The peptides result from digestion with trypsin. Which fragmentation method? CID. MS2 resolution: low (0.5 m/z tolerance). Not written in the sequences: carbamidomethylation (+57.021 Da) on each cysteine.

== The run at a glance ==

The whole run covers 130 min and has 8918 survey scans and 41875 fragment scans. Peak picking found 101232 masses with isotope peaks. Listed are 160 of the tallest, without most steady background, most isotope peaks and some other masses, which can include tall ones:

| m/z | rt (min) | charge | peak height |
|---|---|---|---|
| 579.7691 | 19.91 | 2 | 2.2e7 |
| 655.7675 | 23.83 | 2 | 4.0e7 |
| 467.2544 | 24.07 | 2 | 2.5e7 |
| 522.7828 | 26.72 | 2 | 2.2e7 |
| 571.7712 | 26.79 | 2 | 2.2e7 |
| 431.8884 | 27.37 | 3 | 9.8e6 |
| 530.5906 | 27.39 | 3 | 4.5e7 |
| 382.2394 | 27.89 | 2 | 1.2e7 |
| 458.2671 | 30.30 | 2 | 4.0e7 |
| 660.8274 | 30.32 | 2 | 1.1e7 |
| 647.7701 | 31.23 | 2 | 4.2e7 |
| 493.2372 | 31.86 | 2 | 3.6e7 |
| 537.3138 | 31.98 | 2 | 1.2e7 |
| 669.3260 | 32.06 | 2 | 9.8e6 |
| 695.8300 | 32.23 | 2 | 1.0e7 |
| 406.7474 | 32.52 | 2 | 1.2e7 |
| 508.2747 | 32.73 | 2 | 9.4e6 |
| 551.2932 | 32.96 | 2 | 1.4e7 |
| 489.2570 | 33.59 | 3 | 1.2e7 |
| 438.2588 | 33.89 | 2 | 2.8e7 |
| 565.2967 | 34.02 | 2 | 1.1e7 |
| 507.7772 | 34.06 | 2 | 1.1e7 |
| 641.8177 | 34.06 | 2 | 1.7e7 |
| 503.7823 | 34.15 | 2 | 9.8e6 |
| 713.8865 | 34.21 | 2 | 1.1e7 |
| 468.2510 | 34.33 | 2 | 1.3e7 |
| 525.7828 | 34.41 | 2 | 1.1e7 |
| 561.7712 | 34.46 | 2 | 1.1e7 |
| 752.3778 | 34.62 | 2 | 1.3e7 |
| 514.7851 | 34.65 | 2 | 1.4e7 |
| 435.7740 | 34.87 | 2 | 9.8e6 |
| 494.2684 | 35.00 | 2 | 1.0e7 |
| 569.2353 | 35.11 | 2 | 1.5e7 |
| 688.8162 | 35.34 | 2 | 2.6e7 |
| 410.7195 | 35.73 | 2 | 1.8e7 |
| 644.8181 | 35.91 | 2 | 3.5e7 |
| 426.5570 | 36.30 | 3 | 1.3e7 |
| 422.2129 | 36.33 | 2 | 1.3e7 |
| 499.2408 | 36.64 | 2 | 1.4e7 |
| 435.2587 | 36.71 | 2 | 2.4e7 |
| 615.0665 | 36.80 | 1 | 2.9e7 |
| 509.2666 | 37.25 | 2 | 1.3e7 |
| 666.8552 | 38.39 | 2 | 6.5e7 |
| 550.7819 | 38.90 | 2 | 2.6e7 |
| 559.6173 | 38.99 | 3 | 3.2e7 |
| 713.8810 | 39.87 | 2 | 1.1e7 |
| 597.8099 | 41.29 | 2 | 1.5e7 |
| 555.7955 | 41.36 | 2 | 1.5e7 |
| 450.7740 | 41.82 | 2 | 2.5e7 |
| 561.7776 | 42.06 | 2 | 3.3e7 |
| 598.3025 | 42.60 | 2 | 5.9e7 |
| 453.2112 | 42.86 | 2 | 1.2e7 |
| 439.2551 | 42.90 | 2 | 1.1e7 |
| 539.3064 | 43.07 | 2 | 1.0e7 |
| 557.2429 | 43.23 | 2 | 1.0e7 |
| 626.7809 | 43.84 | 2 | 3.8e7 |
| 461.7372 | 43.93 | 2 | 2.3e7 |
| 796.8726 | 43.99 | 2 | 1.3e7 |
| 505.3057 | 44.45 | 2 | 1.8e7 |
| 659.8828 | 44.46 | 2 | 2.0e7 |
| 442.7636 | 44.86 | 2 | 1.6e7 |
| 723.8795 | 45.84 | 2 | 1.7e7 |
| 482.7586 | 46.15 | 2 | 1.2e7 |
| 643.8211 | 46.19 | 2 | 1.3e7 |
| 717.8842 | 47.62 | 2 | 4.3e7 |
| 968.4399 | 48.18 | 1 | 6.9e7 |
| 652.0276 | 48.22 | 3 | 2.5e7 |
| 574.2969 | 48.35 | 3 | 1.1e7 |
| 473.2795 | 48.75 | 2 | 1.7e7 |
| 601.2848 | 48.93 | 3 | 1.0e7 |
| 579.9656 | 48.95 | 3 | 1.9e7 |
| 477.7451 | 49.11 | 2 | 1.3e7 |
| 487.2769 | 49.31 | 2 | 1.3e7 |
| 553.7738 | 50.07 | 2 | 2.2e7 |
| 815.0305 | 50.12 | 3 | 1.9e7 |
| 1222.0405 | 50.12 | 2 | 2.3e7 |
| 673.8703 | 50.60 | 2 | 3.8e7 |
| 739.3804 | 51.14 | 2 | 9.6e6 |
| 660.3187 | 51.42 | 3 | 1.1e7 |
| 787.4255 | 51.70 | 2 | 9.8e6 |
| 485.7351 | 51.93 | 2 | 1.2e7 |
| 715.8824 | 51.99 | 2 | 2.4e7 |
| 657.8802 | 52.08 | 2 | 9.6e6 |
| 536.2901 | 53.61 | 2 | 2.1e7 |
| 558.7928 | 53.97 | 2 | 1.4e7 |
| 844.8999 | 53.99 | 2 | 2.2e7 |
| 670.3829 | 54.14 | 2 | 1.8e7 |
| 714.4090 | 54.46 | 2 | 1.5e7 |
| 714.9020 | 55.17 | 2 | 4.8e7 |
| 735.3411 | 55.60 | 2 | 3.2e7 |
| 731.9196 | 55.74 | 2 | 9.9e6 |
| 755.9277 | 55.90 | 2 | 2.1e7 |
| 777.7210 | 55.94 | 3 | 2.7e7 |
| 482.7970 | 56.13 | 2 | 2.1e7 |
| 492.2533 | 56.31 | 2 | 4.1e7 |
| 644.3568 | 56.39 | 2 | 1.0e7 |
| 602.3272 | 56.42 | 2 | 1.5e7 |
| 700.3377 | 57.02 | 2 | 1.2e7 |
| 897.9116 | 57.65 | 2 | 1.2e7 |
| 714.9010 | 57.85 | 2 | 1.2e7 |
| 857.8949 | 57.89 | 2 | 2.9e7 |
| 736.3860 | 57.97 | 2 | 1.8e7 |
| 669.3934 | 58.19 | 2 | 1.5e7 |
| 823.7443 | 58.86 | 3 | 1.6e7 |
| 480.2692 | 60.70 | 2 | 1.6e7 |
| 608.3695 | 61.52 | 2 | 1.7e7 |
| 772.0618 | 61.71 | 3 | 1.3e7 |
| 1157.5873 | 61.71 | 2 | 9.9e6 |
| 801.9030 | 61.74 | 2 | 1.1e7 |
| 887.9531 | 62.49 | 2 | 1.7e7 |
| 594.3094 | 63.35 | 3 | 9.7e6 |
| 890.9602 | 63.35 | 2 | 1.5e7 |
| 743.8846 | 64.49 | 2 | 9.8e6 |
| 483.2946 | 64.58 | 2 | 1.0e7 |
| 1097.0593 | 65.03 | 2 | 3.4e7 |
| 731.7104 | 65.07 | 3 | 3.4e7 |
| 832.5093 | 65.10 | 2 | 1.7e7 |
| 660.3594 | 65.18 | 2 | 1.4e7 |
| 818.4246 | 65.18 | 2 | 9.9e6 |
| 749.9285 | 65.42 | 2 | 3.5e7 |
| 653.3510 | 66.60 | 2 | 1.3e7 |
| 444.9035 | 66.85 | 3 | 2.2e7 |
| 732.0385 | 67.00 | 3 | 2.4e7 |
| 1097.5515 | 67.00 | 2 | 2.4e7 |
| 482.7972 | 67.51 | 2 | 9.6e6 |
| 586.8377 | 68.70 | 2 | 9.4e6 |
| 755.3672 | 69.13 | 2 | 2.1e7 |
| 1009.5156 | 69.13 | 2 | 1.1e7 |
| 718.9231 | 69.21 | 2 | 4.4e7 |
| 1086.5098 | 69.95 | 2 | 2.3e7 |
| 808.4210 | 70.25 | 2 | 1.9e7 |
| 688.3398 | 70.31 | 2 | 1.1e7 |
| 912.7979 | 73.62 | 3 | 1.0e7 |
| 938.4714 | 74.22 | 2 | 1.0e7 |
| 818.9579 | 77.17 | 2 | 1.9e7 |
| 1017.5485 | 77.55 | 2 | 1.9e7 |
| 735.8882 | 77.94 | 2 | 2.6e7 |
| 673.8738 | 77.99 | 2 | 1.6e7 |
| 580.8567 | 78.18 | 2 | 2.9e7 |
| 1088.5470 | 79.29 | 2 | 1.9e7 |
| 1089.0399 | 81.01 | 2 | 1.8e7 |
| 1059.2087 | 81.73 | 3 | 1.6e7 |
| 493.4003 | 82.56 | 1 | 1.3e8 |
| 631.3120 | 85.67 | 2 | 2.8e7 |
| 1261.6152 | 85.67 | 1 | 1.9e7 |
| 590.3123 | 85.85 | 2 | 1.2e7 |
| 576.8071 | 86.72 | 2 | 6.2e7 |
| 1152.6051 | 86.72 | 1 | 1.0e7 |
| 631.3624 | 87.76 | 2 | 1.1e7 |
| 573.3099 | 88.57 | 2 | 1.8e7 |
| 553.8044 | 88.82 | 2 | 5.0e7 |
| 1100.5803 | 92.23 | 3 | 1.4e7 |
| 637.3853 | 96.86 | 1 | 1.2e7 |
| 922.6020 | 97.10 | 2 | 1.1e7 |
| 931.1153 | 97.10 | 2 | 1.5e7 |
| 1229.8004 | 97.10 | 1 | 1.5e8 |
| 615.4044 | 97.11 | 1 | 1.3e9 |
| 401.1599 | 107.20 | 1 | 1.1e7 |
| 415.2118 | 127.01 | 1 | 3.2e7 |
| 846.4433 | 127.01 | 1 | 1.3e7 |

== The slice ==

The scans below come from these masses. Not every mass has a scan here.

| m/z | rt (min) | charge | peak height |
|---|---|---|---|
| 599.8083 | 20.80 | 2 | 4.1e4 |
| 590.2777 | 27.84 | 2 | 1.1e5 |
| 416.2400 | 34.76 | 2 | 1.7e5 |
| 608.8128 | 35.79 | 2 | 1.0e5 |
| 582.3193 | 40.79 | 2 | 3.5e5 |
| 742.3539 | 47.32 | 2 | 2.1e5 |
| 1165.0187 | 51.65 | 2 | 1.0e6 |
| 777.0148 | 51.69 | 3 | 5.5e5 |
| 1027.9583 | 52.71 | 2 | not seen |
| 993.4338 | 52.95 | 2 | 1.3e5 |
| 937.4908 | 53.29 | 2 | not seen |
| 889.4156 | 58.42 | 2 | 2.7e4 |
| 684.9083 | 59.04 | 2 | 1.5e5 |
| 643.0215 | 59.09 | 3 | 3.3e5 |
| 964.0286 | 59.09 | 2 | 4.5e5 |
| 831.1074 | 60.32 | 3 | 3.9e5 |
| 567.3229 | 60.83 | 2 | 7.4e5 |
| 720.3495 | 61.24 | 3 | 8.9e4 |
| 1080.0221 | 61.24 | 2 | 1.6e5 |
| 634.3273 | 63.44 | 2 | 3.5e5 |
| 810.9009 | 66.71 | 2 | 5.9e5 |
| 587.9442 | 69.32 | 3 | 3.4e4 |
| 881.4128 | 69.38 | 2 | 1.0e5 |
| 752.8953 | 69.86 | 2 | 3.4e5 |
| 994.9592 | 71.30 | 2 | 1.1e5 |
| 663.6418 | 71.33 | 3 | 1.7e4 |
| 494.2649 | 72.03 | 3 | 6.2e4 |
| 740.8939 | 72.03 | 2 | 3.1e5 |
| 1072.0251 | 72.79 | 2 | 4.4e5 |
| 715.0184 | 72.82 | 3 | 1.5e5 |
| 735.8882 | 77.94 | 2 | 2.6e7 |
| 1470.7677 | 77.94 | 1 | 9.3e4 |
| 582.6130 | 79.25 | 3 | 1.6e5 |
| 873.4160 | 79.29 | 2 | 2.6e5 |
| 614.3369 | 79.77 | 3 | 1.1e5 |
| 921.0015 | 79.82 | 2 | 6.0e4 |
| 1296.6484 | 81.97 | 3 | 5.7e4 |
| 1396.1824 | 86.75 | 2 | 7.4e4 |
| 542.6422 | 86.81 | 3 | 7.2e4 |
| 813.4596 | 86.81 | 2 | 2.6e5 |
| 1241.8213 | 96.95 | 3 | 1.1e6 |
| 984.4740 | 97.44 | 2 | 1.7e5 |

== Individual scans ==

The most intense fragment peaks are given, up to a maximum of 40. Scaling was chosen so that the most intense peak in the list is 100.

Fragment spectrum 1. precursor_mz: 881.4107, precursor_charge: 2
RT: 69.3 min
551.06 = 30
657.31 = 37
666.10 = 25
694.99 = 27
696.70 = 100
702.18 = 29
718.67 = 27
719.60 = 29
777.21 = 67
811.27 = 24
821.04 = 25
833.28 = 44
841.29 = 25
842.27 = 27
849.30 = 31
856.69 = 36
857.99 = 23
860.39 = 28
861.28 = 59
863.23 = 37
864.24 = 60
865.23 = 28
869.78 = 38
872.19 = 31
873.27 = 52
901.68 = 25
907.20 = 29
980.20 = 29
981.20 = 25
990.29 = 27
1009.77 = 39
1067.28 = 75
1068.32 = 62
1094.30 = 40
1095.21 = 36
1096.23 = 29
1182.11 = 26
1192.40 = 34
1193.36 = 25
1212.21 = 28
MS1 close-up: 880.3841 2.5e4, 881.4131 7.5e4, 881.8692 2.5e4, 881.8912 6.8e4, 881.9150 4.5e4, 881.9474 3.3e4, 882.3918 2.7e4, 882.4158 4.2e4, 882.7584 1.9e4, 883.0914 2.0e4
Explained peaks:
702.18  y6
833.28  y7 +M
980.20  y8 +F
1094.30  y9 +N
551.06  b4-H2O
872.19  prec-H2O 2+
Proposed peptide: YEEM[+15.9949]VNFMDTLVVR (confidence 0.90)

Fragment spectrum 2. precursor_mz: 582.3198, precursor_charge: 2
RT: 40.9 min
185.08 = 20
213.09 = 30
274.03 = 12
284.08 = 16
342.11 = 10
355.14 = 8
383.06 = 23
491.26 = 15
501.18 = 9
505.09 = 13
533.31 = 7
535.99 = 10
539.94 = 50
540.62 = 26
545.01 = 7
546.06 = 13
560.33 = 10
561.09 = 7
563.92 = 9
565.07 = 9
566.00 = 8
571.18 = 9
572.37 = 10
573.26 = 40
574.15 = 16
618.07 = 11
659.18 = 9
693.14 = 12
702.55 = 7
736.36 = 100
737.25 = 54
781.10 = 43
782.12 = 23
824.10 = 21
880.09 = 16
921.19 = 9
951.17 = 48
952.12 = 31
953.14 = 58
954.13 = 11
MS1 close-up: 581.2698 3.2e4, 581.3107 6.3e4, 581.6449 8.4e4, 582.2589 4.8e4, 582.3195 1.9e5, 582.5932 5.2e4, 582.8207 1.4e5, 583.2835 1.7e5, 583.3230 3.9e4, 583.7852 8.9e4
Explained peaks:
505.09  y4
618.07  y5 +I
781.10  y6 +Y
880.09  y7 +V
951.17  y8 +A
213.09  b2 +VI
284.08  b3 +A
383.06  b4 +V
546.06  b5 +Y
659.18  b6 +I
185.08  a2
355.14  a4
573.26  prec-H2O 2+
782.12  y6 13C
952.12  y8 13C
Proposed peptide: VIAVYIDENK (confidence 0.99)

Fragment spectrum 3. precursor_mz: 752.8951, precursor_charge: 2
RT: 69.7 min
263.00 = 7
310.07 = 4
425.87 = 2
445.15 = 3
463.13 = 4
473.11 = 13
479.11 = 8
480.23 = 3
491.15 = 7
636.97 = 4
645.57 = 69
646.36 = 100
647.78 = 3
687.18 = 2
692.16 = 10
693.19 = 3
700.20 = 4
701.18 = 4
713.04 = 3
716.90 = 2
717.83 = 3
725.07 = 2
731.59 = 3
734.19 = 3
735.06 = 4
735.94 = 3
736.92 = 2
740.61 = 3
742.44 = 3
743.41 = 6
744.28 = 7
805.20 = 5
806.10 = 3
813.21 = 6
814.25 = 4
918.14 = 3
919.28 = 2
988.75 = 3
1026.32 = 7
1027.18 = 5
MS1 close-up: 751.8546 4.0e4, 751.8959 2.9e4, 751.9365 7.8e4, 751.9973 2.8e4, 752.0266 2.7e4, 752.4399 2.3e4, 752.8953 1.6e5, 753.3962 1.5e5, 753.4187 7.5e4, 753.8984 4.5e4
Explained peaks:
479.11  y4
692.16  y6 +NV
805.20  y7 +I
645.57  y11 2+
700.20  b6
813.21  b7 +I
1026.32  b9 +NV
480.23  y4 13C
693.19  y6 13C
1027.18  b9 13C
Proposed peptide: DVPFQLINVNMSK (confidence 0.90)

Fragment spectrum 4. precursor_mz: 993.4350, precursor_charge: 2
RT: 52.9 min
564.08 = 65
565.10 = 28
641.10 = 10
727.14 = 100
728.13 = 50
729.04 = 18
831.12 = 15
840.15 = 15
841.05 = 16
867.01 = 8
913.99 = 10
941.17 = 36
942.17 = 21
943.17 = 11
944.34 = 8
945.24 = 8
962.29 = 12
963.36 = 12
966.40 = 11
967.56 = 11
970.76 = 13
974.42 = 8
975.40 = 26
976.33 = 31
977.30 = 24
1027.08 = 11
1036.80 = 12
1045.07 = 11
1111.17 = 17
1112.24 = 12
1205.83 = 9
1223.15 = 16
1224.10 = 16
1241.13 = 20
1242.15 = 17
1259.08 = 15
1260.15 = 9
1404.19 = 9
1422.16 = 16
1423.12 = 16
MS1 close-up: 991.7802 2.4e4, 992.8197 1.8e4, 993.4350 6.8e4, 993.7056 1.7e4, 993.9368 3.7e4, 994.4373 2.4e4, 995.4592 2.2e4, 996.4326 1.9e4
Explained peaks:
564.08  y4
727.14  y5 +Y
840.15  y6 +I
941.17  y7 +T
1111.17  y9 +GL
1045.07  b10
1259.08  b12 +TI
1422.16  b13 +Y
913.99  b9-H2O
1027.08  b10-H2O
1241.13  b12-H2O
1404.19  b13-H2O
565.10  y4 13C
728.13  y5 13C
942.17  y7 13C
1112.24  y9 13C
1242.15  b12-H2O 13C
1260.15  b12 13C
1423.12  b13 13C
Proposed peptide: EGEGEDEEGLTIYPYER (confidence 0.90)

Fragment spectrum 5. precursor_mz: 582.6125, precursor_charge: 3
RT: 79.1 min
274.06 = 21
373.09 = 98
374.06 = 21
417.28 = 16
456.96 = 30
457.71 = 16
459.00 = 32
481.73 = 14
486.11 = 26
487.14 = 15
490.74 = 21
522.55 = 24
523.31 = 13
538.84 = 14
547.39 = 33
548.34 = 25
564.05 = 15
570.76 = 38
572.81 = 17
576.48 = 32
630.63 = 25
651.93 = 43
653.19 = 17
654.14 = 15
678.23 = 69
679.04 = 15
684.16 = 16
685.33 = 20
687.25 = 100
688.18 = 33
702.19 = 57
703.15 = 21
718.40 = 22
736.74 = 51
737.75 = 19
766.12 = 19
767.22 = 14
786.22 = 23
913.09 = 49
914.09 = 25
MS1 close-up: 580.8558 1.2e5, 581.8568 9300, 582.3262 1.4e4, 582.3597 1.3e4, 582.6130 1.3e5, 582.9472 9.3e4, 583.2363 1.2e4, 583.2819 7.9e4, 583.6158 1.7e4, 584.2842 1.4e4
Explained peaks:
274.06  y2 +VR
373.09  y3 +V
486.11  y4 +L
702.19  y6 +DT
417.28  y7 2+ +M
490.74  y8 2+ +F
547.39  y9 2+ +N
651.93  b5
766.12  b6 +N
913.09  b7 +F
456.96  b7 2+
522.55  b8 2+ +M
630.63  b10 2+ +DT
687.25  b11 2+ +L
736.74  b12 2+ +V
786.22  b13 2+ +V
684.16  y6-H2O
481.73  y8-H2O 2+
678.23  b11-H2O 2+
576.48  prec-H2O 3+
374.06  y3 13C
703.15  y6 13C
914.09  b7 13C
Proposed peptide: YEEMVNFMDTLVVR (confidence 0.99)

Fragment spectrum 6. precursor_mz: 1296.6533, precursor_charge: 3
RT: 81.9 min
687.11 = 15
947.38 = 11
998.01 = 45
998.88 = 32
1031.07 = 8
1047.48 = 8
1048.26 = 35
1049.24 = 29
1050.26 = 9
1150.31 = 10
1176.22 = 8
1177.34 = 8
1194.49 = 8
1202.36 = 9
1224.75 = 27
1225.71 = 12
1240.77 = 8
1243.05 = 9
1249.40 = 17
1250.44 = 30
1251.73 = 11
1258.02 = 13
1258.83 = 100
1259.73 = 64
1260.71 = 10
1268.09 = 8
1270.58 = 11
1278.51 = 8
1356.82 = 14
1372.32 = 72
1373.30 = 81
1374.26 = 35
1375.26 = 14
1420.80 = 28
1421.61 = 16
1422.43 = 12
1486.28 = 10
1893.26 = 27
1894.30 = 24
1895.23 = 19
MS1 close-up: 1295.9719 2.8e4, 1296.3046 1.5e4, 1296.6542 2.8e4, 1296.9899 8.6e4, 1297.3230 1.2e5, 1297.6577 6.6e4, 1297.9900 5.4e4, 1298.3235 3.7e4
Explained peaks:
1048.26  y9
1176.22  y10 +Q
1372.32  y12 +PV
998.01  y18 2+
1047.48  y19 2+ +V
1224.75  y33 3+
947.38  b17 2+
1202.36  b22 2+
1258.83  b23 2+ +I
1356.82  b25 2+ +PV
1420.80  b26 2+ +Q
1249.40  b23-H2O 2+
1049.24  y9 13C
Proposed peptide: TDPNQNTGTVIQHCDIVPSPDLIPVQPQFPSFLGR (confidence 0.60)

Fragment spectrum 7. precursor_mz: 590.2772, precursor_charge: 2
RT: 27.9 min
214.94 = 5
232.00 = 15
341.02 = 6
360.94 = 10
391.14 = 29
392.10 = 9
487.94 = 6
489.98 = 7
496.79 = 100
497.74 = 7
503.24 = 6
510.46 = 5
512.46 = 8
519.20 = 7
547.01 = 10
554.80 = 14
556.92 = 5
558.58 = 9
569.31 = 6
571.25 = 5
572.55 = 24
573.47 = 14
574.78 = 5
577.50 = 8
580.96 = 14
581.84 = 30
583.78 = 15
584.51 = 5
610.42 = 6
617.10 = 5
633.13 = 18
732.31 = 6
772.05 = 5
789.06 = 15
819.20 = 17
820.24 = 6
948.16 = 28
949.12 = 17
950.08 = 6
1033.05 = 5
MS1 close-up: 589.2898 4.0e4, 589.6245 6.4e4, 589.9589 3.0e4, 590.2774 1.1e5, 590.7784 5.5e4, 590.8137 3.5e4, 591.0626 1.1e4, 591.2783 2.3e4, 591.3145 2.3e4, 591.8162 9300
Explained peaks:
391.14  y3 +PFK
519.20  y4 +Q
633.13  y5 +N
732.31  y6 +V
819.20  y7 +S
948.16  y8 +E
554.80  y9 2+ +C
232.00  b2 +AC
360.94  b3 +E
547.01  b5 +SV
789.06  b7 +NQ
772.05  b7-NH3
580.96  prec-H2O 2+
392.10  y3 13C
820.24  y7 13C
949.12  y8 13C
Proposed peptide: ACESVNQPFK (confidence 0.99)

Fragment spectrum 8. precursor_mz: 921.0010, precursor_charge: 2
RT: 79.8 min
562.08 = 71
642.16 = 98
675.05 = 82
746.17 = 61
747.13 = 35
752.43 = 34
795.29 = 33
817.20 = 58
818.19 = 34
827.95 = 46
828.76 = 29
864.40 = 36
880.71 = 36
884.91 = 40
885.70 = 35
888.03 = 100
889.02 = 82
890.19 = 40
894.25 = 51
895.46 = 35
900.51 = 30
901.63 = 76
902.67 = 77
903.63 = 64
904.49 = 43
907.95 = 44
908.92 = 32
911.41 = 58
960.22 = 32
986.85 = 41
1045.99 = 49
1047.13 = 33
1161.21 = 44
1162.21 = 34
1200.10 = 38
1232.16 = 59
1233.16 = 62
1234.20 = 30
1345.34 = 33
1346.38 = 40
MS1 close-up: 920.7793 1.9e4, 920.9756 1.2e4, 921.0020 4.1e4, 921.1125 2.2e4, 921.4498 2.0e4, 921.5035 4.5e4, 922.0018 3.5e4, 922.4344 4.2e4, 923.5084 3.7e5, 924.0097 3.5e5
Explained peaks:
562.08  y5
675.05  y6 +L
746.17  y7 +A
817.20  y8 +A
888.03  y9 +A
1161.21  y12 +DSA
1232.16  y13 +A
1345.34  y14 +I
864.40  y18 2+
795.29  b8
747.13  y7 13C
818.19  y8 13C
1162.21  y12 13C
Proposed peptide: IPATLIADSAAAALMQAGR (confidence 0.99)

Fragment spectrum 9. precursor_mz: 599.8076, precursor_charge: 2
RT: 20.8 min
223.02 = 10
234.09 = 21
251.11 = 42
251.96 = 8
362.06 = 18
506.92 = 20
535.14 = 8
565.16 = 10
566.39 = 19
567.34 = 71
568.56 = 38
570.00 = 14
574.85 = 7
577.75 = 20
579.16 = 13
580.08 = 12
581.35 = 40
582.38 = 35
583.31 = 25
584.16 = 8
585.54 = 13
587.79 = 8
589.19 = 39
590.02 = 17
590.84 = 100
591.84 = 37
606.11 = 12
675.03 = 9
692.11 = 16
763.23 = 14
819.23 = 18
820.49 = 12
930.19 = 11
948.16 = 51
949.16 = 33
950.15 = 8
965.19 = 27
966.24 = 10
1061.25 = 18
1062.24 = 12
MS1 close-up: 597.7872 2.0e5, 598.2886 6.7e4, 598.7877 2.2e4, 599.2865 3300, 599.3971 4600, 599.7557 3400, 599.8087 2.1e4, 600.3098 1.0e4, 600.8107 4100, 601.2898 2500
Explained peaks:
234.09  y2 +SK
506.92  y5 +ASD
606.11  y6 +V
819.23  y8 +NV
948.16  y9 +E
1061.25  y10 +L
251.11  b2 +HL
692.11  b6
763.23  b7 +A
965.19  b9 +SD
930.19  y9-H2O
362.06  b3-H2O
574.85  b5-H2O
675.03  b6-NH3
223.02  a2
590.84  prec-H2O 2+
949.16  y9 13C
966.24  b9 13C
1062.24  y10 13C
Proposed peptide: HLENVVASDSK (confidence 0.99)

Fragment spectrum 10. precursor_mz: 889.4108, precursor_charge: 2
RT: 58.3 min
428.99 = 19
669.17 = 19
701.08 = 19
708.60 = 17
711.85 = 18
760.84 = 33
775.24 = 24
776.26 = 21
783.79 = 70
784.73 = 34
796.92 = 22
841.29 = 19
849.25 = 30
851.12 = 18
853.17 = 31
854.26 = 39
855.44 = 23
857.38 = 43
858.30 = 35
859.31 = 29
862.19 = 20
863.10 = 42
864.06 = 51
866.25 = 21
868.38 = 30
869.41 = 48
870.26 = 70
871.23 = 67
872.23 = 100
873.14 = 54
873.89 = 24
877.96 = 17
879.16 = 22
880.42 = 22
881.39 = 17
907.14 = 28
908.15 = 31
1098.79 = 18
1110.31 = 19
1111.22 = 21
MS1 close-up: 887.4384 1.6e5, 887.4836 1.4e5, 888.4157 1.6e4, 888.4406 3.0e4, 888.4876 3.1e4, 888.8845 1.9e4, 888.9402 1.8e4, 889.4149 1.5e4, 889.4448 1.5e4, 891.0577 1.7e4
Explained peaks:
849.25  y7
880.42  prec-H2O 2+
Proposed peptide: YEEM[+15.9949]VNFM[+15.9949]DTLVVR (confidence 0.60)

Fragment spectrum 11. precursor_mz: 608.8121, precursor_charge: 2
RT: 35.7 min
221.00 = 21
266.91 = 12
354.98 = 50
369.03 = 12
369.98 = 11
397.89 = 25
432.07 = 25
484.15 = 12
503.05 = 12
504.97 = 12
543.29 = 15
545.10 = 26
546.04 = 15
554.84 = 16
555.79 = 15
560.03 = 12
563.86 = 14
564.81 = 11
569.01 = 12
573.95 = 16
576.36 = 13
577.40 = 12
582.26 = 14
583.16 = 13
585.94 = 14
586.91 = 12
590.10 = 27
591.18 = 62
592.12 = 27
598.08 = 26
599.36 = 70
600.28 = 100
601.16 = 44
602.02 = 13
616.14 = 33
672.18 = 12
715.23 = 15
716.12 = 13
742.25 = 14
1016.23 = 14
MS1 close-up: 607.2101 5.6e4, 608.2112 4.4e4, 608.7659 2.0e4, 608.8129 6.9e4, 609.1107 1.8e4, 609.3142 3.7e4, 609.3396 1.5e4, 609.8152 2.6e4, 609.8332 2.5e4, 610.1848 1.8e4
Explained peaks:
432.07  y3 +EQR
545.10  y4 +L
616.14  y5 +A
715.23  y6 +V
1016.23  y9 +ADD
672.18  b7
369.03  b4-H2O
599.36  prec-H2O 2+
Proposed peptide: ISADDVALEQR (confidence 0.98)

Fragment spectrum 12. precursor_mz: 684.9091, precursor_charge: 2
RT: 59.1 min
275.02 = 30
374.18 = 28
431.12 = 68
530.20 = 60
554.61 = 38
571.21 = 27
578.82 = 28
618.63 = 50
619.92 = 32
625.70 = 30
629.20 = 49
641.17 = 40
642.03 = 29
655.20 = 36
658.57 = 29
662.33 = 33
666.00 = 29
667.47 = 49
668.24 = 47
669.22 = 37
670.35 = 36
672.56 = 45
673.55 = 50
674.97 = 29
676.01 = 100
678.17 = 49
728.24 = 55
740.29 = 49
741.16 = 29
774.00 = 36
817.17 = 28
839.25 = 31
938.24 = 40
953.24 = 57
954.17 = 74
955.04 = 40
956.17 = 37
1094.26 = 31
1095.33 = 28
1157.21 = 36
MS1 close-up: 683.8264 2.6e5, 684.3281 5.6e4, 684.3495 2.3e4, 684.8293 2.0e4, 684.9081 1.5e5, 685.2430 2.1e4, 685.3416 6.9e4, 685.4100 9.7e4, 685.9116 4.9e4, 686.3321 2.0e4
Explained peaks:
275.02  y3 +GAK
374.18  y4 +V
431.12  y5 +G
530.20  y6 +V
629.20  y7 +V
728.24  y8 +V
578.82  y12 2+
641.17  b6
740.29  b7 +V
839.25  b8 +V
938.24  b9 +V
676.01  prec-H2O 2+
741.16  b7 13C
Proposed peptide: VLEADLVVVGVGAK (confidence 0.50); alternatively VLEADIVVVGVGAK (confidence 0.50)
I/L variants: identical fragment masses.

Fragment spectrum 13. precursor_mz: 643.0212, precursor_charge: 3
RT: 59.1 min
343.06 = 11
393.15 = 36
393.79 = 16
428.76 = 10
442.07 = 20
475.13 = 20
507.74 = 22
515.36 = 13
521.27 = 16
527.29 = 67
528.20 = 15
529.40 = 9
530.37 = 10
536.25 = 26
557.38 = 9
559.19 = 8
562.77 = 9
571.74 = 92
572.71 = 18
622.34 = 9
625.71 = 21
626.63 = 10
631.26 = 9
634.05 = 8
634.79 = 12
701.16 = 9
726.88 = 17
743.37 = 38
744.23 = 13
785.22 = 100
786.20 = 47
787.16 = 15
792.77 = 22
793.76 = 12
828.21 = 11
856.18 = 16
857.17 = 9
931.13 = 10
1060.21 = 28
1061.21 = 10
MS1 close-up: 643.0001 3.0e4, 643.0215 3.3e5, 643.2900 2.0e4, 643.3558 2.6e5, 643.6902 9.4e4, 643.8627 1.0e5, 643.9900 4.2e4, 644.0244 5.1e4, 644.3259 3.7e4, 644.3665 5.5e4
Explained peaks:
475.13  y4
785.22  y7 +PNV
393.15  y7 2+
856.18  y8 +A
428.76  y8 2+
507.74  y10 2+ +SA
557.38  y11 2+ +V
743.37  y15 2+
792.77  y16 2+ +V
828.21  y17 2+ +A
343.06  b4
442.07  b5 +V
701.16  b8 +GSD
536.25  b12 2+
571.74  b13 2+ +A
726.88  b16 2+ +PNV
527.29  b12-H2O 2+
562.77  b13-H2O 2+
786.20  y7 13C
857.17  y8 13C
Proposed peptide: ASLAVGSDIVSAAPNVSLQK (confidence 0.90)

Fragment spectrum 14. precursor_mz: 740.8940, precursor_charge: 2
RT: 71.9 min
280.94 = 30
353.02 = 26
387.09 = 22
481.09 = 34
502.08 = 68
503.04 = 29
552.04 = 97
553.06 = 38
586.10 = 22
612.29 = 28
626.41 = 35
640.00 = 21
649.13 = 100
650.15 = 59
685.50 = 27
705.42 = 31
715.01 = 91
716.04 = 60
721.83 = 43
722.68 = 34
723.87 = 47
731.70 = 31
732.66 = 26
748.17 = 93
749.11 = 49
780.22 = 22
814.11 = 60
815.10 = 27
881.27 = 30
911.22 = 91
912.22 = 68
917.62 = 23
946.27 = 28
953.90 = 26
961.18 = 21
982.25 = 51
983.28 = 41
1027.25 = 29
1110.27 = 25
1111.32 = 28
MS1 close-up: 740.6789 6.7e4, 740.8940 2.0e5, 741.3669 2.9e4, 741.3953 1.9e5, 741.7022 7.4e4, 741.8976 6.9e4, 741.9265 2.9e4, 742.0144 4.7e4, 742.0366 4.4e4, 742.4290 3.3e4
Explained peaks:
387.09  y3 +VIR
502.08  y4 +D
649.13  y5 +F
748.17  y6 +V
911.22  y7 +Y
982.25  y8 +A
1110.27  y9 +Q
612.29  y10 2+ +I
353.02  b3-H2O
481.09  b4-H2O
552.04  b5-H2O
961.18  b8-H2O
731.70  prec-H2O 2+
503.04  y4 13C
553.06  b5-H2O 13C
749.11  y6 13C
912.22  y7 13C
Proposed peptide: EQIQAYVFDVIR (confidence 0.99)

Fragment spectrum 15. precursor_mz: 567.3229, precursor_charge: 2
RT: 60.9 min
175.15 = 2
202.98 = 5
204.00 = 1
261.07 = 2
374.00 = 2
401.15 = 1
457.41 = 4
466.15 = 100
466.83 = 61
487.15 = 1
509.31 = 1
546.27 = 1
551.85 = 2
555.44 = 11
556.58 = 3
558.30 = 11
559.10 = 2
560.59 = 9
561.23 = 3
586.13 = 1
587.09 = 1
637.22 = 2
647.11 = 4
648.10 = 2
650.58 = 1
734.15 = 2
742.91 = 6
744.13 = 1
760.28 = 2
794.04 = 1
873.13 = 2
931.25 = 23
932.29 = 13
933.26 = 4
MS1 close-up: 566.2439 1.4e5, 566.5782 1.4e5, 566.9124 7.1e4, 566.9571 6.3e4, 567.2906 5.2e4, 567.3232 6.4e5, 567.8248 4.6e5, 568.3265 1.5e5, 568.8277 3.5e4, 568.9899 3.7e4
Explained peaks:
261.07  y2 +NK
487.15  y4 +LL
931.25  y8
466.15  y8 2+
202.98  b2 +AM
647.11  b6
760.28  b7 +L
558.30  prec-H2O 2+
648.10  b6 13C
932.29  y8 13C
Proposed peptide: AMPTFVLLNK (confidence 0.99)

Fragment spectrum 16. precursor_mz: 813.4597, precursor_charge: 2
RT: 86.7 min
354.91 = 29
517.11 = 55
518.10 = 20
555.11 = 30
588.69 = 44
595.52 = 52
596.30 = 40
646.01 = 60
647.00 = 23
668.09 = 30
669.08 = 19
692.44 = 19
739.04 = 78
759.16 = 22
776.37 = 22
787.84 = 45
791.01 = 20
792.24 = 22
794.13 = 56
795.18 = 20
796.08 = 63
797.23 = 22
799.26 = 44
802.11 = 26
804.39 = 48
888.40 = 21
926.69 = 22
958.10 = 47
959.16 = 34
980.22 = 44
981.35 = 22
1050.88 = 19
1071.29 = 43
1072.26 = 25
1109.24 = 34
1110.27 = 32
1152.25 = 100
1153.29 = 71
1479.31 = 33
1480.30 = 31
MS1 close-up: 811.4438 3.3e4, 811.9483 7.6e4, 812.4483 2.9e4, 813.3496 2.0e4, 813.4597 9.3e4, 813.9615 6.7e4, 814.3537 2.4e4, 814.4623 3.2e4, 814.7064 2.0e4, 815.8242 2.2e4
Explained peaks:
517.11  y4
646.01  y5 +E
759.16  y6 +L
958.10  y8 +AQ
1071.29  y9 +I
692.44  y12 2+ +QAI
555.11  b5
668.09  b6 +I
739.04  b7 +A
980.22  b9 +QL
1109.24  b10 +E
1479.31  b13 +EQL
804.39  prec-H2O 2+
518.10  y4 13C
647.00  y5 13C
959.16  y8 13C
981.35  b9 13C
1072.26  y9 13C
1480.30  b13 13C
Proposed peptide: ELQAIIAQLEEQLK (confidence 0.99)

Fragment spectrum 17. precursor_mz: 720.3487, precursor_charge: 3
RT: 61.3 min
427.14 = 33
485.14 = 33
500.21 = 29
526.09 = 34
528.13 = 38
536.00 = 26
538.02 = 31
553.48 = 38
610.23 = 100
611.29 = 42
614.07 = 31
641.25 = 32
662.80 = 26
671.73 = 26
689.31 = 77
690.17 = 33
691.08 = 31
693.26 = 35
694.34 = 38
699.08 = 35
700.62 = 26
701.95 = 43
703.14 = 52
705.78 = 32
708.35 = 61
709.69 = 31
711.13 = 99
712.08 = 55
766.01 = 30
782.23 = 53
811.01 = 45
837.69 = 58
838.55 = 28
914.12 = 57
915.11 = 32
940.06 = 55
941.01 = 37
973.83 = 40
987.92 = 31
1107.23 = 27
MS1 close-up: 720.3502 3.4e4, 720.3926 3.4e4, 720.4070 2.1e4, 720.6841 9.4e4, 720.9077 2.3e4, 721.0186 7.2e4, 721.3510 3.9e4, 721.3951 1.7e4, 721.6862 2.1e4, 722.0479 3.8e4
Explained peaks:
538.02  y4
811.01  y6 +CL
940.06  y7 +E
689.31  y11 2+
837.69  y14 2+ +PEA
973.83  y17 2+ +SAN
485.14  b5
711.13  b7 +PE
782.23  b8 +A
553.48  b11 2+ +PLN
610.23  b12 2+ +I
712.08  b7 13C
941.01  y7 13C
Proposed peptide: VLSANPEAPLNIECLM[+15.9949]DEK (confidence 0.90)

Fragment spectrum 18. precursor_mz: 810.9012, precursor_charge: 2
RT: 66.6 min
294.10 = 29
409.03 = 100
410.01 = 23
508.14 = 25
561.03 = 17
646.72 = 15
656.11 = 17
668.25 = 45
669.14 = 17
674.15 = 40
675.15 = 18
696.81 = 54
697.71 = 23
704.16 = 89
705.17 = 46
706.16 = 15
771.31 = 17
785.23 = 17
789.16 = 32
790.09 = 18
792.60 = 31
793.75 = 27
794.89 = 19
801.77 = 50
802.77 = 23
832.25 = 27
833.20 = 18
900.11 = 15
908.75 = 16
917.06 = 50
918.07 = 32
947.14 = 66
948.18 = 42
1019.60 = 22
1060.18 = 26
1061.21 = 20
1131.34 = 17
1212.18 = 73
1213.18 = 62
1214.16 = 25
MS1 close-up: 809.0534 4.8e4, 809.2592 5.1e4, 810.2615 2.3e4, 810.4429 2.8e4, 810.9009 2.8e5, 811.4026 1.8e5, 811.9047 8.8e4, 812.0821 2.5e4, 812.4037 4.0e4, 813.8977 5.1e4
Explained peaks:
294.10  y2 +FK
409.03  y3 +D
508.14  y4 +V
704.16  y6 +PV
832.25  y7 +Q
947.14  y8 +D
1060.18  y9 +L
1131.34  y10 +A
696.81  y12 2+ +TC
561.03  b5
674.15  b6 +L
789.16  b7 +D
917.06  b8 +Q
1212.18  b11 +PVV
656.11  b6-H2O
900.11  b8-NH3
801.77  prec-H2O 2+
410.01  y3 13C
675.15  b6 13C
705.17  y6 13C
790.09  b7 13C
833.20  y7 13C
918.07  b8 13C
948.18  y8 13C
1061.21  y9 13C
1213.18  b11 13C
Proposed peptide: DLTCALDQPVVDFK (confidence 0.99)

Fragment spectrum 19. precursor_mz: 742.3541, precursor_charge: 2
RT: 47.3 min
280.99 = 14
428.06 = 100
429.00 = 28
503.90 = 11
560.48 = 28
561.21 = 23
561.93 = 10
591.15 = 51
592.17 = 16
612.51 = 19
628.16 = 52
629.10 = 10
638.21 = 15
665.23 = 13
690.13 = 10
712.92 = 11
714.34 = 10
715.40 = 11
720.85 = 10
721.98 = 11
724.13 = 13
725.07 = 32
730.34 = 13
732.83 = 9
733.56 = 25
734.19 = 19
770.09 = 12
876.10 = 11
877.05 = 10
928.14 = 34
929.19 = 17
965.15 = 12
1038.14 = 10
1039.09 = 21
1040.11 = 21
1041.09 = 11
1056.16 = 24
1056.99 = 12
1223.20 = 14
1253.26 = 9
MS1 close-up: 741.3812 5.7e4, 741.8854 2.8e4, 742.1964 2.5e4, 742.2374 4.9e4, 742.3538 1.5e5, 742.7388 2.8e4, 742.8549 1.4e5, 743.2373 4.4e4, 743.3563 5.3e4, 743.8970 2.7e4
Explained peaks:
428.06  y4
591.15  y5 +Y
690.13  y6 +V
965.15  y8 +CD
1223.20  y11 +GNS
1056.16  b9
876.10  b8-NH3
1038.14  b9-H2O
1039.09  b9-NH3
429.00  y4 13C
592.17  y5 13C
1056.99  b9 13C
Proposed peptide: FLGNSCDVYPVGR (confidence 0.90)

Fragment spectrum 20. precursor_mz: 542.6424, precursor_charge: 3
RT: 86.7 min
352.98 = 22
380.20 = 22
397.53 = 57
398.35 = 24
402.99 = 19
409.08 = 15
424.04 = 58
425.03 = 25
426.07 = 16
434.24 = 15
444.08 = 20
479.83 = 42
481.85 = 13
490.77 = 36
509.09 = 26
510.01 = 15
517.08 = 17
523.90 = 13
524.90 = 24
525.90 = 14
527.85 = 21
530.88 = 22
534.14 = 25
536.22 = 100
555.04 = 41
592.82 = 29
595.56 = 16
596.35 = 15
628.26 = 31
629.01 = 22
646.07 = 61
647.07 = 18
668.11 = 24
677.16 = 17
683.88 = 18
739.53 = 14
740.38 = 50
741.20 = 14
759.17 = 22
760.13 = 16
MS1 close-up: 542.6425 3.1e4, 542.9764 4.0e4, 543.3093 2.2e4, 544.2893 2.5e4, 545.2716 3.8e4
Same neutral mass as scan 16, in a different charge state and at about the same time. The peaks in common include that scan's b6, y4, y5 and y6.
Explained peaks:
517.08  y4
646.07  y5 +E
759.17  y6 +L
380.20  y6 2+
444.08  y7 2+ +Q
479.83  y8 2+ +A
536.22  y9 2+ +I
592.82  y10 2+ +I
628.26  y11 2+ +A
668.11  b6
434.24  b8 2+ +AQ
490.77  b9 2+ +L
740.38  b13 2+
352.98  b3-H2O
424.04  b4-H2O
555.04  b5 or b10 2+
647.07  y5 13C
Proposed peptide: ELQAIIAQLEEQLK (confidence 0.99)

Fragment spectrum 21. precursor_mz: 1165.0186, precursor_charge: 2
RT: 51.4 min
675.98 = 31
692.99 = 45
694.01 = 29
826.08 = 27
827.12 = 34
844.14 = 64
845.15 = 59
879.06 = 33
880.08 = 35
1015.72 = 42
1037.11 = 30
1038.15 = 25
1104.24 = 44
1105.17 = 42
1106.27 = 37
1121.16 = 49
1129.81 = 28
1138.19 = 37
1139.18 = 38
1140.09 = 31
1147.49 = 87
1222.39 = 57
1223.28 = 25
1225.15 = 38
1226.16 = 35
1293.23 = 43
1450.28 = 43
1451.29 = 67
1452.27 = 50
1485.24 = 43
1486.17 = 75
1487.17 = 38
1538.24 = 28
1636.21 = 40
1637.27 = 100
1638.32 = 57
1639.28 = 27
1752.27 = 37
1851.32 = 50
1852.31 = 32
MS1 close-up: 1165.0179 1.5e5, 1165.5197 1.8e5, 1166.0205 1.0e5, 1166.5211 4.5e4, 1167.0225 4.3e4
Explained peaks:
692.99  y6
879.06  y8 +SV
1037.11  y10 +SA
1138.19  y11 +T
1225.15  y12 +S
1485.24  y14 +PY
844.14  b7
1104.24  b9 +PY
1450.28  b13
826.08  b7-H2O
827.12  b7-NH3
1038.15  y10 13C
1226.16  y12 13C
Proposed peptide: WLATDKEPYSTSASVDVDCNA (confidence 0.90)

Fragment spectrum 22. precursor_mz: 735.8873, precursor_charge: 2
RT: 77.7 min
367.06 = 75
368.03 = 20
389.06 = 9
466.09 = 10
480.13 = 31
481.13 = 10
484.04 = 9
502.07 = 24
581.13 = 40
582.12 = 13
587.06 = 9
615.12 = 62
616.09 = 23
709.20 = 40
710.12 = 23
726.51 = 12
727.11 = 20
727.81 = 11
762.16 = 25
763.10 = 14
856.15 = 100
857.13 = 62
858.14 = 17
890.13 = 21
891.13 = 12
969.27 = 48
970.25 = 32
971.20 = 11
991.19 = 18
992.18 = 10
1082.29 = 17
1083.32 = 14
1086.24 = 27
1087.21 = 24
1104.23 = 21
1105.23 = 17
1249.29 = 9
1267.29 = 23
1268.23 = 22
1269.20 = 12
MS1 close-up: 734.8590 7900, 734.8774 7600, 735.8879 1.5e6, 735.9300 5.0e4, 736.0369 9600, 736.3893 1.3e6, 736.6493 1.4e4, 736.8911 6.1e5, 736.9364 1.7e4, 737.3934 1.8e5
Explained peaks:
367.06  y3 +YGK
480.13  y4 +I
581.13  y5 +T
709.20  y6 +Q
856.15  y7 +F
969.27  y8 +L
1082.29  y9 +L
389.06  b4
502.07  b5 +L
615.12  b6 +L
762.16  b7 +F
890.13  b8 +Q
991.19  b9 +T
1104.23  b10 +I
1267.29  b11 +Y
484.04  b5-H2O
1086.24  b10-H2O
1249.29  b11-H2O
587.06  a6
726.51  prec-H2O 2+
368.03  y3 13C
481.13  y4 13C
582.12  y5 13C
616.09  b6 13C
710.12  y6 13C
763.10  b7 13C
857.13  y7 13C
891.13  b8 13C
970.25  y8 13C
992.18  b9 13C
1083.32  y9 13C
1087.21  b10-H2O 13C
1105.23  b10 13C
1268.23  b11 13C
Proposed peptide: AGMELLFQTIYGK (confidence 0.99)

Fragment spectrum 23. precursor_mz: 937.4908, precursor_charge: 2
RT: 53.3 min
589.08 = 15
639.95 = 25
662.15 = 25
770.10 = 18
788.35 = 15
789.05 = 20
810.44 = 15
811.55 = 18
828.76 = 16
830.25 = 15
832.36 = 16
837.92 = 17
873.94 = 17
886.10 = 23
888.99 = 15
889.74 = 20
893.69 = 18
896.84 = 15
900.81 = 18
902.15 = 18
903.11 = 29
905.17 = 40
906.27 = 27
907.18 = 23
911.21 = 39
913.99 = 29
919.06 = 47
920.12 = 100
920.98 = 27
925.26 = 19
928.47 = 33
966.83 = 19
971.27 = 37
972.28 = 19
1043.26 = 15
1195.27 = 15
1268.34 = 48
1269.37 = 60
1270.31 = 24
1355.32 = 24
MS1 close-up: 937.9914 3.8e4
Explained peaks:
662.15  y6
971.27  y9 +PLV
1268.34  y12 +PEA
1355.32  y13 +S
832.36  b8
903.11  b9 +A
589.08  b6-NH3
886.10  b9-NH3
1195.27  b12-NH3
928.47  prec-H2O 2+
972.28  y9 13C
Proposed peptide: FAVSNSPEAPLVVATPM[+15.9949]K (confidence 0.90)

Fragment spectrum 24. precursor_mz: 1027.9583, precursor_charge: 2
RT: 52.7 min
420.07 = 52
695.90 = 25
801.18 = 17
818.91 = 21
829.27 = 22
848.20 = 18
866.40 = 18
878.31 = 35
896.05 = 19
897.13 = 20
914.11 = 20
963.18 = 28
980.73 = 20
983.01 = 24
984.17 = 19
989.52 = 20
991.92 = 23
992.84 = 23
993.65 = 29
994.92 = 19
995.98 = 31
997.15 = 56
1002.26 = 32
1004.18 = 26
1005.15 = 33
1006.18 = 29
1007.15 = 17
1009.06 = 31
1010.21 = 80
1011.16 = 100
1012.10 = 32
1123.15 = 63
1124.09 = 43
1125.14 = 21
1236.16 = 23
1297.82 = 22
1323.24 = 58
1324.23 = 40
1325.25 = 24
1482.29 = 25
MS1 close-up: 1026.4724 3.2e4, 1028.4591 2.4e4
Explained peaks:
420.07  y4
848.20  y8
963.18  y9 +D
1123.15  y10 +C
1236.16  y11 +L
1323.24  y12 +S
818.91  b8
801.18  b8-H2O
914.11  b9-H2O
1124.09  y10 13C
1324.23  y12 13C
Proposed peptide: Q[+0.9840]LDSESASLCDDSLISADK (confidence 0.80)

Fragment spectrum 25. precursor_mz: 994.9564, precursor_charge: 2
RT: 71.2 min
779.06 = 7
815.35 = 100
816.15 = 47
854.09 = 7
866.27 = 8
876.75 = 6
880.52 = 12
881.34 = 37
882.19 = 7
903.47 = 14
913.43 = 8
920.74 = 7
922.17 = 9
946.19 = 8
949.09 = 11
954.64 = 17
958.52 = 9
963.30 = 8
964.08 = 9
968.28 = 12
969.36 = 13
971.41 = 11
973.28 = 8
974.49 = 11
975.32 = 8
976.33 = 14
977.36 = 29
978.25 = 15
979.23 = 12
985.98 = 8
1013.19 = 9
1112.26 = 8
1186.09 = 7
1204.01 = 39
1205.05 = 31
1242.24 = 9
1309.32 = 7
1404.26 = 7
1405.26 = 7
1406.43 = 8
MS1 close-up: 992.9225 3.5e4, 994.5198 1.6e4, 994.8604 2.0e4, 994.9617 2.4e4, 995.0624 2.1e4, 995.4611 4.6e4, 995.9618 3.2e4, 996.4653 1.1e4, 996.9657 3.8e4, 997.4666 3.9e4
Explained peaks:
866.27  y8
1013.19  y9 +F
1112.26  y10 +V
815.35  y15 2+
881.34  y16 2+ +M
976.33  b9
985.98  prec-H2O 2+
Proposed peptide: VEMPGAYEVFSSEMTVGR (confidence 0.90)

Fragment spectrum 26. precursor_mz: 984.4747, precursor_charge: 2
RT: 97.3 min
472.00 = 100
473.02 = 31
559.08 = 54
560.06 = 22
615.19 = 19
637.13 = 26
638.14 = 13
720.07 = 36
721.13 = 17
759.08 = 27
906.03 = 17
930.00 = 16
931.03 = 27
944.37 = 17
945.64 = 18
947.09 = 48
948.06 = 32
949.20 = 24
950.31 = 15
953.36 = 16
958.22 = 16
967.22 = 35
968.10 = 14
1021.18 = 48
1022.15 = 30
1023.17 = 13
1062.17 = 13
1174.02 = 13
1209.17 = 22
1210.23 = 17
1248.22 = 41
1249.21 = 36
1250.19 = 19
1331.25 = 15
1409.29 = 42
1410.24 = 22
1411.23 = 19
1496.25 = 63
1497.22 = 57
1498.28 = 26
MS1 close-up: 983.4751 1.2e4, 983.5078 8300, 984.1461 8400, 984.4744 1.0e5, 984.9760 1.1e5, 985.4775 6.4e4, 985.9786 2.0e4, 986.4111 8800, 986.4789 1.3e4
Explained peaks:
472.00  y5
559.08  y6 +S
759.08  y8 +SL
906.03  y9 +F
1021.18  y10 +D
1248.22  y12 +NL
720.07  b6
947.09  b8 +NL
1062.17  b9 +D
1209.17  b10 +F
1409.29  b12 +SL
1496.25  b13 +S
930.00  b8-NH3
473.02  y5 13C
560.06  y6 13C
721.13  b6 13C
948.06  b8 13C
1022.15  y10 13C
1210.23  b10 13C
1249.21  y12 13C
1410.24  b12 13C
1497.22  b13 13C
Proposed peptide: GSFELWNLDFSLSPPTSA (confidence 0.90)

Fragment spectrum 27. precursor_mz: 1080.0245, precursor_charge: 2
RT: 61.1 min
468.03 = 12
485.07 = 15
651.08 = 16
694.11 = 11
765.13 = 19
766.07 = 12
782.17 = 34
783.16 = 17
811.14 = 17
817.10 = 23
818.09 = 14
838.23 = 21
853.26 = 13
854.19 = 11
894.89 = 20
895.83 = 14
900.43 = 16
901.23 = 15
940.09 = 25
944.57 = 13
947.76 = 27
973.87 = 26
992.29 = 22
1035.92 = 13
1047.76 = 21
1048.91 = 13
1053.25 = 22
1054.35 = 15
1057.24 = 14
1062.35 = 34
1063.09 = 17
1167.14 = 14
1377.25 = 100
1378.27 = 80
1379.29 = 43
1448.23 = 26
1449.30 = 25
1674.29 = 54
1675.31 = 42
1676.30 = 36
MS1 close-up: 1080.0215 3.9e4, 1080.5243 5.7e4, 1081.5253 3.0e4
Same neutral mass as scan 17, at another charge and at about the same time. The peaks in common include that scan's b5, b8, y6, y7 and y17 2+.
Explained peaks:
651.08  y5
811.14  y6 +C
940.09  y7 +E
1053.25  y8 +I
1167.14  y9 +N
1377.25  y11 +PL
894.89  y15 2+
973.87  y17 2+ +SA
485.07  b5
782.17  b8 +PEA
992.29  b10 +PL
468.03  b5-NH3
694.11  b7-NH3
765.13  b8-NH3
766.07  b8-NH3 13C
783.16  b8 13C
1054.35  y8 13C
1378.27  y11 13C
Proposed peptide: VLSANPEAPLNIECLM[+15.9949]DEK (confidence 0.99)

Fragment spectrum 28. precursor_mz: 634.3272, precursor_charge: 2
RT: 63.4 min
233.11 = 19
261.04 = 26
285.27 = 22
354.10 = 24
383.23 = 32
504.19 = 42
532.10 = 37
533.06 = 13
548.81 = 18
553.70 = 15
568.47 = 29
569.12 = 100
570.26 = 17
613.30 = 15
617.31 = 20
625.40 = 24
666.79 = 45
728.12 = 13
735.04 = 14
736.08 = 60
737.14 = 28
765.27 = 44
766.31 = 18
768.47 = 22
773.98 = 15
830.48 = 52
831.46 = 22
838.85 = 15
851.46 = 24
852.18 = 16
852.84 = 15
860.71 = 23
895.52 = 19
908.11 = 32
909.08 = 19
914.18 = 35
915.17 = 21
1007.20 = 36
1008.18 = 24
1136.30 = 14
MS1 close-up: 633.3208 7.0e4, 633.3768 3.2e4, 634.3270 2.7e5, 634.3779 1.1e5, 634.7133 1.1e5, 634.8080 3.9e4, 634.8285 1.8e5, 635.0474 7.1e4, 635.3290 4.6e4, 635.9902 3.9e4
Explained peaks:
354.10  y3 +TPH
736.08  y6 +PVW
908.11  y8 +GD
1007.20  y9 +V
504.19  y9 2+
261.04  b2 +LF
532.10  b5 +VGD
728.12  b7 +PV
914.18  b8 +W
1136.30  y10-H2O
233.11  a2
625.40  prec-H2O 2+
533.06  b5 13C
737.14  y6 13C
909.08  y8 13C
915.17  b8 13C
1008.18  y9 13C
Proposed peptide: LFVGDPVWTPH (confidence 0.99)

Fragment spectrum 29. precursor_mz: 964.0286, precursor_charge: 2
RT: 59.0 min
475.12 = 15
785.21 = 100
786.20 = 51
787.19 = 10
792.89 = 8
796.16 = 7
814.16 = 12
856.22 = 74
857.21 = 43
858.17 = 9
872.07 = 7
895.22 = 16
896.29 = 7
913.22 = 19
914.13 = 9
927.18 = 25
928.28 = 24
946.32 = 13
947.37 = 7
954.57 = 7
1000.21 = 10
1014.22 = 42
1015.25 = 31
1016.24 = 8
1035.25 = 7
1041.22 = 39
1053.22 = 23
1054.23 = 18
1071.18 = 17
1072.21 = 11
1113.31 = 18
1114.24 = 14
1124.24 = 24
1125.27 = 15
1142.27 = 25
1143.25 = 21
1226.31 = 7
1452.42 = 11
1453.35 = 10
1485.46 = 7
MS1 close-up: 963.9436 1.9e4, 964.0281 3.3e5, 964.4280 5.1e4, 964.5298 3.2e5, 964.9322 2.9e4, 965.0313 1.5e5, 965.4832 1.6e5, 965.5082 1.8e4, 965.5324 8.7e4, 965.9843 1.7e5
Same neutral mass as scan 13, at another charge and at about the same time. Shared peaks include scan 13's y4, y7, y8 and y16 2+.
Explained peaks:
475.12  y4
785.21  y7 +PNV
856.22  y8 +A
927.18  y9 +A
1014.22  y10 +S
1113.31  y11 +V
1226.31  y12 +I
1485.46  y15 +GSD
792.89  y16 2+ +V
814.16  b9
913.22  b10 +V
1000.21  b11 +S
1071.18  b12 +A
1142.27  b13 +A
1452.42  b16 +PNV
796.16  b9-H2O
895.22  b10-H2O
1053.22  b12-H2O
1124.24  b13-H2O
954.57  prec-H2O 2+
786.20  y7 13C
857.21  y8 13C
896.29  b10-H2O 13C
914.13  b10 13C
1015.25  y10 13C
1054.23  b12-H2O 13C
1072.21  b12 13C
1114.24  y11 13C
1125.27  b13-H2O 13C
1143.25  b13 13C
1453.35  b16 13C
Proposed peptide: ASLAVGSDIVSAAPNVSLQK (confidence 0.99)

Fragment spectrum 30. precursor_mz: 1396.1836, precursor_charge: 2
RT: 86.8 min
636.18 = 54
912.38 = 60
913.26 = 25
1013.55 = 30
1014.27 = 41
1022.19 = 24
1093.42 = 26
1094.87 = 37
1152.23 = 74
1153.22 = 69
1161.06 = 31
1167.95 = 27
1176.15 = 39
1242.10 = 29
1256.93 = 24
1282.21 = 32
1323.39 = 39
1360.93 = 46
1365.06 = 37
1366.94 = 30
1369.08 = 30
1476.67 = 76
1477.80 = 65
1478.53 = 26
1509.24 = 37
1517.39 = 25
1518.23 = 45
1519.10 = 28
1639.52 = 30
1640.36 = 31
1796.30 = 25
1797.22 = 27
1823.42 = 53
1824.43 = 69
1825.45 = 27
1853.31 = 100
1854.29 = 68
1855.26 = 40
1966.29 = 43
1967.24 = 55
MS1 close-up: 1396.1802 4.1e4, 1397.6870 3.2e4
Explained peaks:
636.18  y5
1022.19  y8 +CLL
1093.42  y9 +A
1167.95  y22 2+
1282.21  y24 2+ +LD
Proposed peptide: LDLDGLVVIGGDDSNTNACLLAENFR (confidence 0.75); alternatively LDLDGIVVIGGDDSNTNACLLAENFR (confidence 0.10)
I/L variants: identical fragment masses.

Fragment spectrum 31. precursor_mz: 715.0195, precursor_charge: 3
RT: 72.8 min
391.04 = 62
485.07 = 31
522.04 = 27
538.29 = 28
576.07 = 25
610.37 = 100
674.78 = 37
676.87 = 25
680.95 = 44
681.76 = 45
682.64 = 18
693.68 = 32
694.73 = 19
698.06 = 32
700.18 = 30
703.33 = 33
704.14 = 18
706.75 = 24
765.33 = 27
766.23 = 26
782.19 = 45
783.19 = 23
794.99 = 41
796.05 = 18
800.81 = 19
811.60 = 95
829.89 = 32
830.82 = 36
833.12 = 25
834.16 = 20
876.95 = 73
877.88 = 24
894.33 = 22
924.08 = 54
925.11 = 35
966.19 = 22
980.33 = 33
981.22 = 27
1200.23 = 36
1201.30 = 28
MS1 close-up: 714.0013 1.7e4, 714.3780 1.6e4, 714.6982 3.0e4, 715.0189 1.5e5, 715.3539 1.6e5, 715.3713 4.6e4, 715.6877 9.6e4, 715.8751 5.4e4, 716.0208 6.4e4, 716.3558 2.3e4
Compared with scan 17, the neutral mass is about 15.99 Da lighter. Shared peaks include scan 17's b5, b8 and b12 2+. Moved by the same mass, divided by the ion's charge: scan 17's y4 to 522.04, y6 to 794.99, y7 to 924.08, y11 2+ to 681.76, y14 2+ to 829.89.
Explained peaks:
391.04  y3 +DEK
522.04  y4 +M
794.99  y6 +CL
924.08  y7 +E
576.07  y9 2+ +NI
681.76  y11 2+ +PL
829.89  y14 2+ +PEA
966.19  y17 2+ +SAN
485.07  b5
782.19  b8 +PEA
610.37  b12 2+
674.78  b13 2+ +E
811.60  b15 2+ +CL
876.95  b16 2+ +M
783.19  b8 13C
796.05  y6 13C
925.11  y7 13C
Proposed peptide: VLSANPEAPLNIECLMDEK (confidence 0.90)

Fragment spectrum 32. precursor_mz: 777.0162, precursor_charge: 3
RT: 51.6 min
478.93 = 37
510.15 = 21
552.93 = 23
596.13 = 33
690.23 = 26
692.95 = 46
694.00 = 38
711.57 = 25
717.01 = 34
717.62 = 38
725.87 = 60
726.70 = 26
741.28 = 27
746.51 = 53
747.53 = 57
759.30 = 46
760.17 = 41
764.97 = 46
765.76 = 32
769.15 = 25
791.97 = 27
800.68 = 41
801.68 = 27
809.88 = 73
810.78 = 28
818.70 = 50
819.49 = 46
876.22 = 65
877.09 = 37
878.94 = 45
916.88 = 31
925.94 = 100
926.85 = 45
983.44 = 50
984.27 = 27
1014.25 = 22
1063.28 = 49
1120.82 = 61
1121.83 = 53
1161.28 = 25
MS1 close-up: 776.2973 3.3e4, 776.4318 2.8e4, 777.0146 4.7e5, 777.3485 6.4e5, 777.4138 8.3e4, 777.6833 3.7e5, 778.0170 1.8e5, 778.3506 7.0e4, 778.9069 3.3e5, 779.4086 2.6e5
Explained peaks:
478.93  y4
692.95  y6 +DV
791.97  y7 +V
878.94  y8 +S
552.93  b9 2+
596.13  b10 2+ +S
690.23  b12 2+ +TS
725.87  b13 2+ +A
769.15  b14 2+ +S
818.70  b15 2+ +V
876.22  b16 2+ +D
925.94  b17 2+ +V
983.44  b18 2+ +D
1063.28  b19 2+ +C
1120.82  b20 2+ +N
Proposed peptide: WLATDKEPYSTSASVDVDCNA (confidence 0.99)

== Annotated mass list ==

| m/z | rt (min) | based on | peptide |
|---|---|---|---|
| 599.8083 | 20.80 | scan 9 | HLENVVASDSK |
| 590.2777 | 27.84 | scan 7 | ACESVNQPFK |
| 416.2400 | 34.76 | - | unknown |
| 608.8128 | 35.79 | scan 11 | ISADDVALEQR |
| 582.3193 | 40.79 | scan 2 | VIAVYIDENK |
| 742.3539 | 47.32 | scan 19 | FLGNSCDVYPVGR |
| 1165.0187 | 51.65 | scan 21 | WLATDKEPYSTSASVDVDCNA |
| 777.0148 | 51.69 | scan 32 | WLATDKEPYSTSASVDVDCNA |
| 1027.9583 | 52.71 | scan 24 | Q[+0.9840]LDSESASLCDDSLISADK (uncertain) |
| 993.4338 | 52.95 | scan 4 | EGEGEDEEGLTIYPYER |
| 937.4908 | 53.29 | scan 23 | FAVSNSPEAPLVVATPM[+15.9949]K |
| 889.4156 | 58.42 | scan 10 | YEEM[+15.9949]VNFM[+15.9949]DTLVVR (uncertain) |
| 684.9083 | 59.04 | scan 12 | VLEADLVVVGVGAK (I or L uncertain) |
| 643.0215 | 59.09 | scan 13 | ASLAVGSDIVSAAPNVSLQK |
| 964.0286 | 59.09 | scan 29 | ASLAVGSDIVSAAPNVSLQK |
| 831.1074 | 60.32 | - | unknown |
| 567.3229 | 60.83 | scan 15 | AMPTFVLLNK |
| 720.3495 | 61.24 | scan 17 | VLSANPEAPLNIECLM[+15.9949]DEK |
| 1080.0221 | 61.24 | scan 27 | VLSANPEAPLNIECLM[+15.9949]DEK |
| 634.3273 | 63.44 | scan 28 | LFVGDPVWTPH |
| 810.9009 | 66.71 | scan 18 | DLTCALDQPVVDFK |
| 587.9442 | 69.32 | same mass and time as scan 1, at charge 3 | YEEM[+15.9949]VNFMDTLVVR |
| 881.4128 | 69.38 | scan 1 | YEEM[+15.9949]VNFMDTLVVR |
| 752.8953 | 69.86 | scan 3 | DVPFQLINVNMSK |
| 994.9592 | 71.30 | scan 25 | VEMPGAYEVFSSEMTVGR |
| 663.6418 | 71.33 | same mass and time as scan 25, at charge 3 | VEMPGAYEVFSSEMTVGR |
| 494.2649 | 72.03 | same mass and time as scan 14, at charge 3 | EQIQAYVFDVIR |
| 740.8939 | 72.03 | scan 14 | EQIQAYVFDVIR |
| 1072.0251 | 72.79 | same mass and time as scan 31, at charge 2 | VLSANPEAPLNIECLMDEK |
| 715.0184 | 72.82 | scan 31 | VLSANPEAPLNIECLMDEK |
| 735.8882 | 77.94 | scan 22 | AGMELLFQTIYGK |
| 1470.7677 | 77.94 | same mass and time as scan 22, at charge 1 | AGMELLFQTIYGK |
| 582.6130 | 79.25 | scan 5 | YEEMVNFMDTLVVR |
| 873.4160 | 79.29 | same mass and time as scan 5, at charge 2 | YEEMVNFMDTLVVR |
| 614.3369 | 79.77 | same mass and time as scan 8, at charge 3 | IPATLIADSAAAALMQAGR |
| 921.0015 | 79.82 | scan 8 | IPATLIADSAAAALMQAGR |
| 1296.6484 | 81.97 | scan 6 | TDPNQNTGTVIQHCDIVPSPDLIPVQPQFPSFLGR (uncertain) |
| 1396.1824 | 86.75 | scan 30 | LDLDGLVVIGGDDSNTNACLLAENFR (I or L uncertain) |
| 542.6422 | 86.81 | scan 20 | ELQAIIAQLEEQLK |
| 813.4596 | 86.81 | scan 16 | ELQAIIAQLEEQLK |
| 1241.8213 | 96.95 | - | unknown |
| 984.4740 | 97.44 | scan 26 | GSFELWNLDFSLSPPTSA |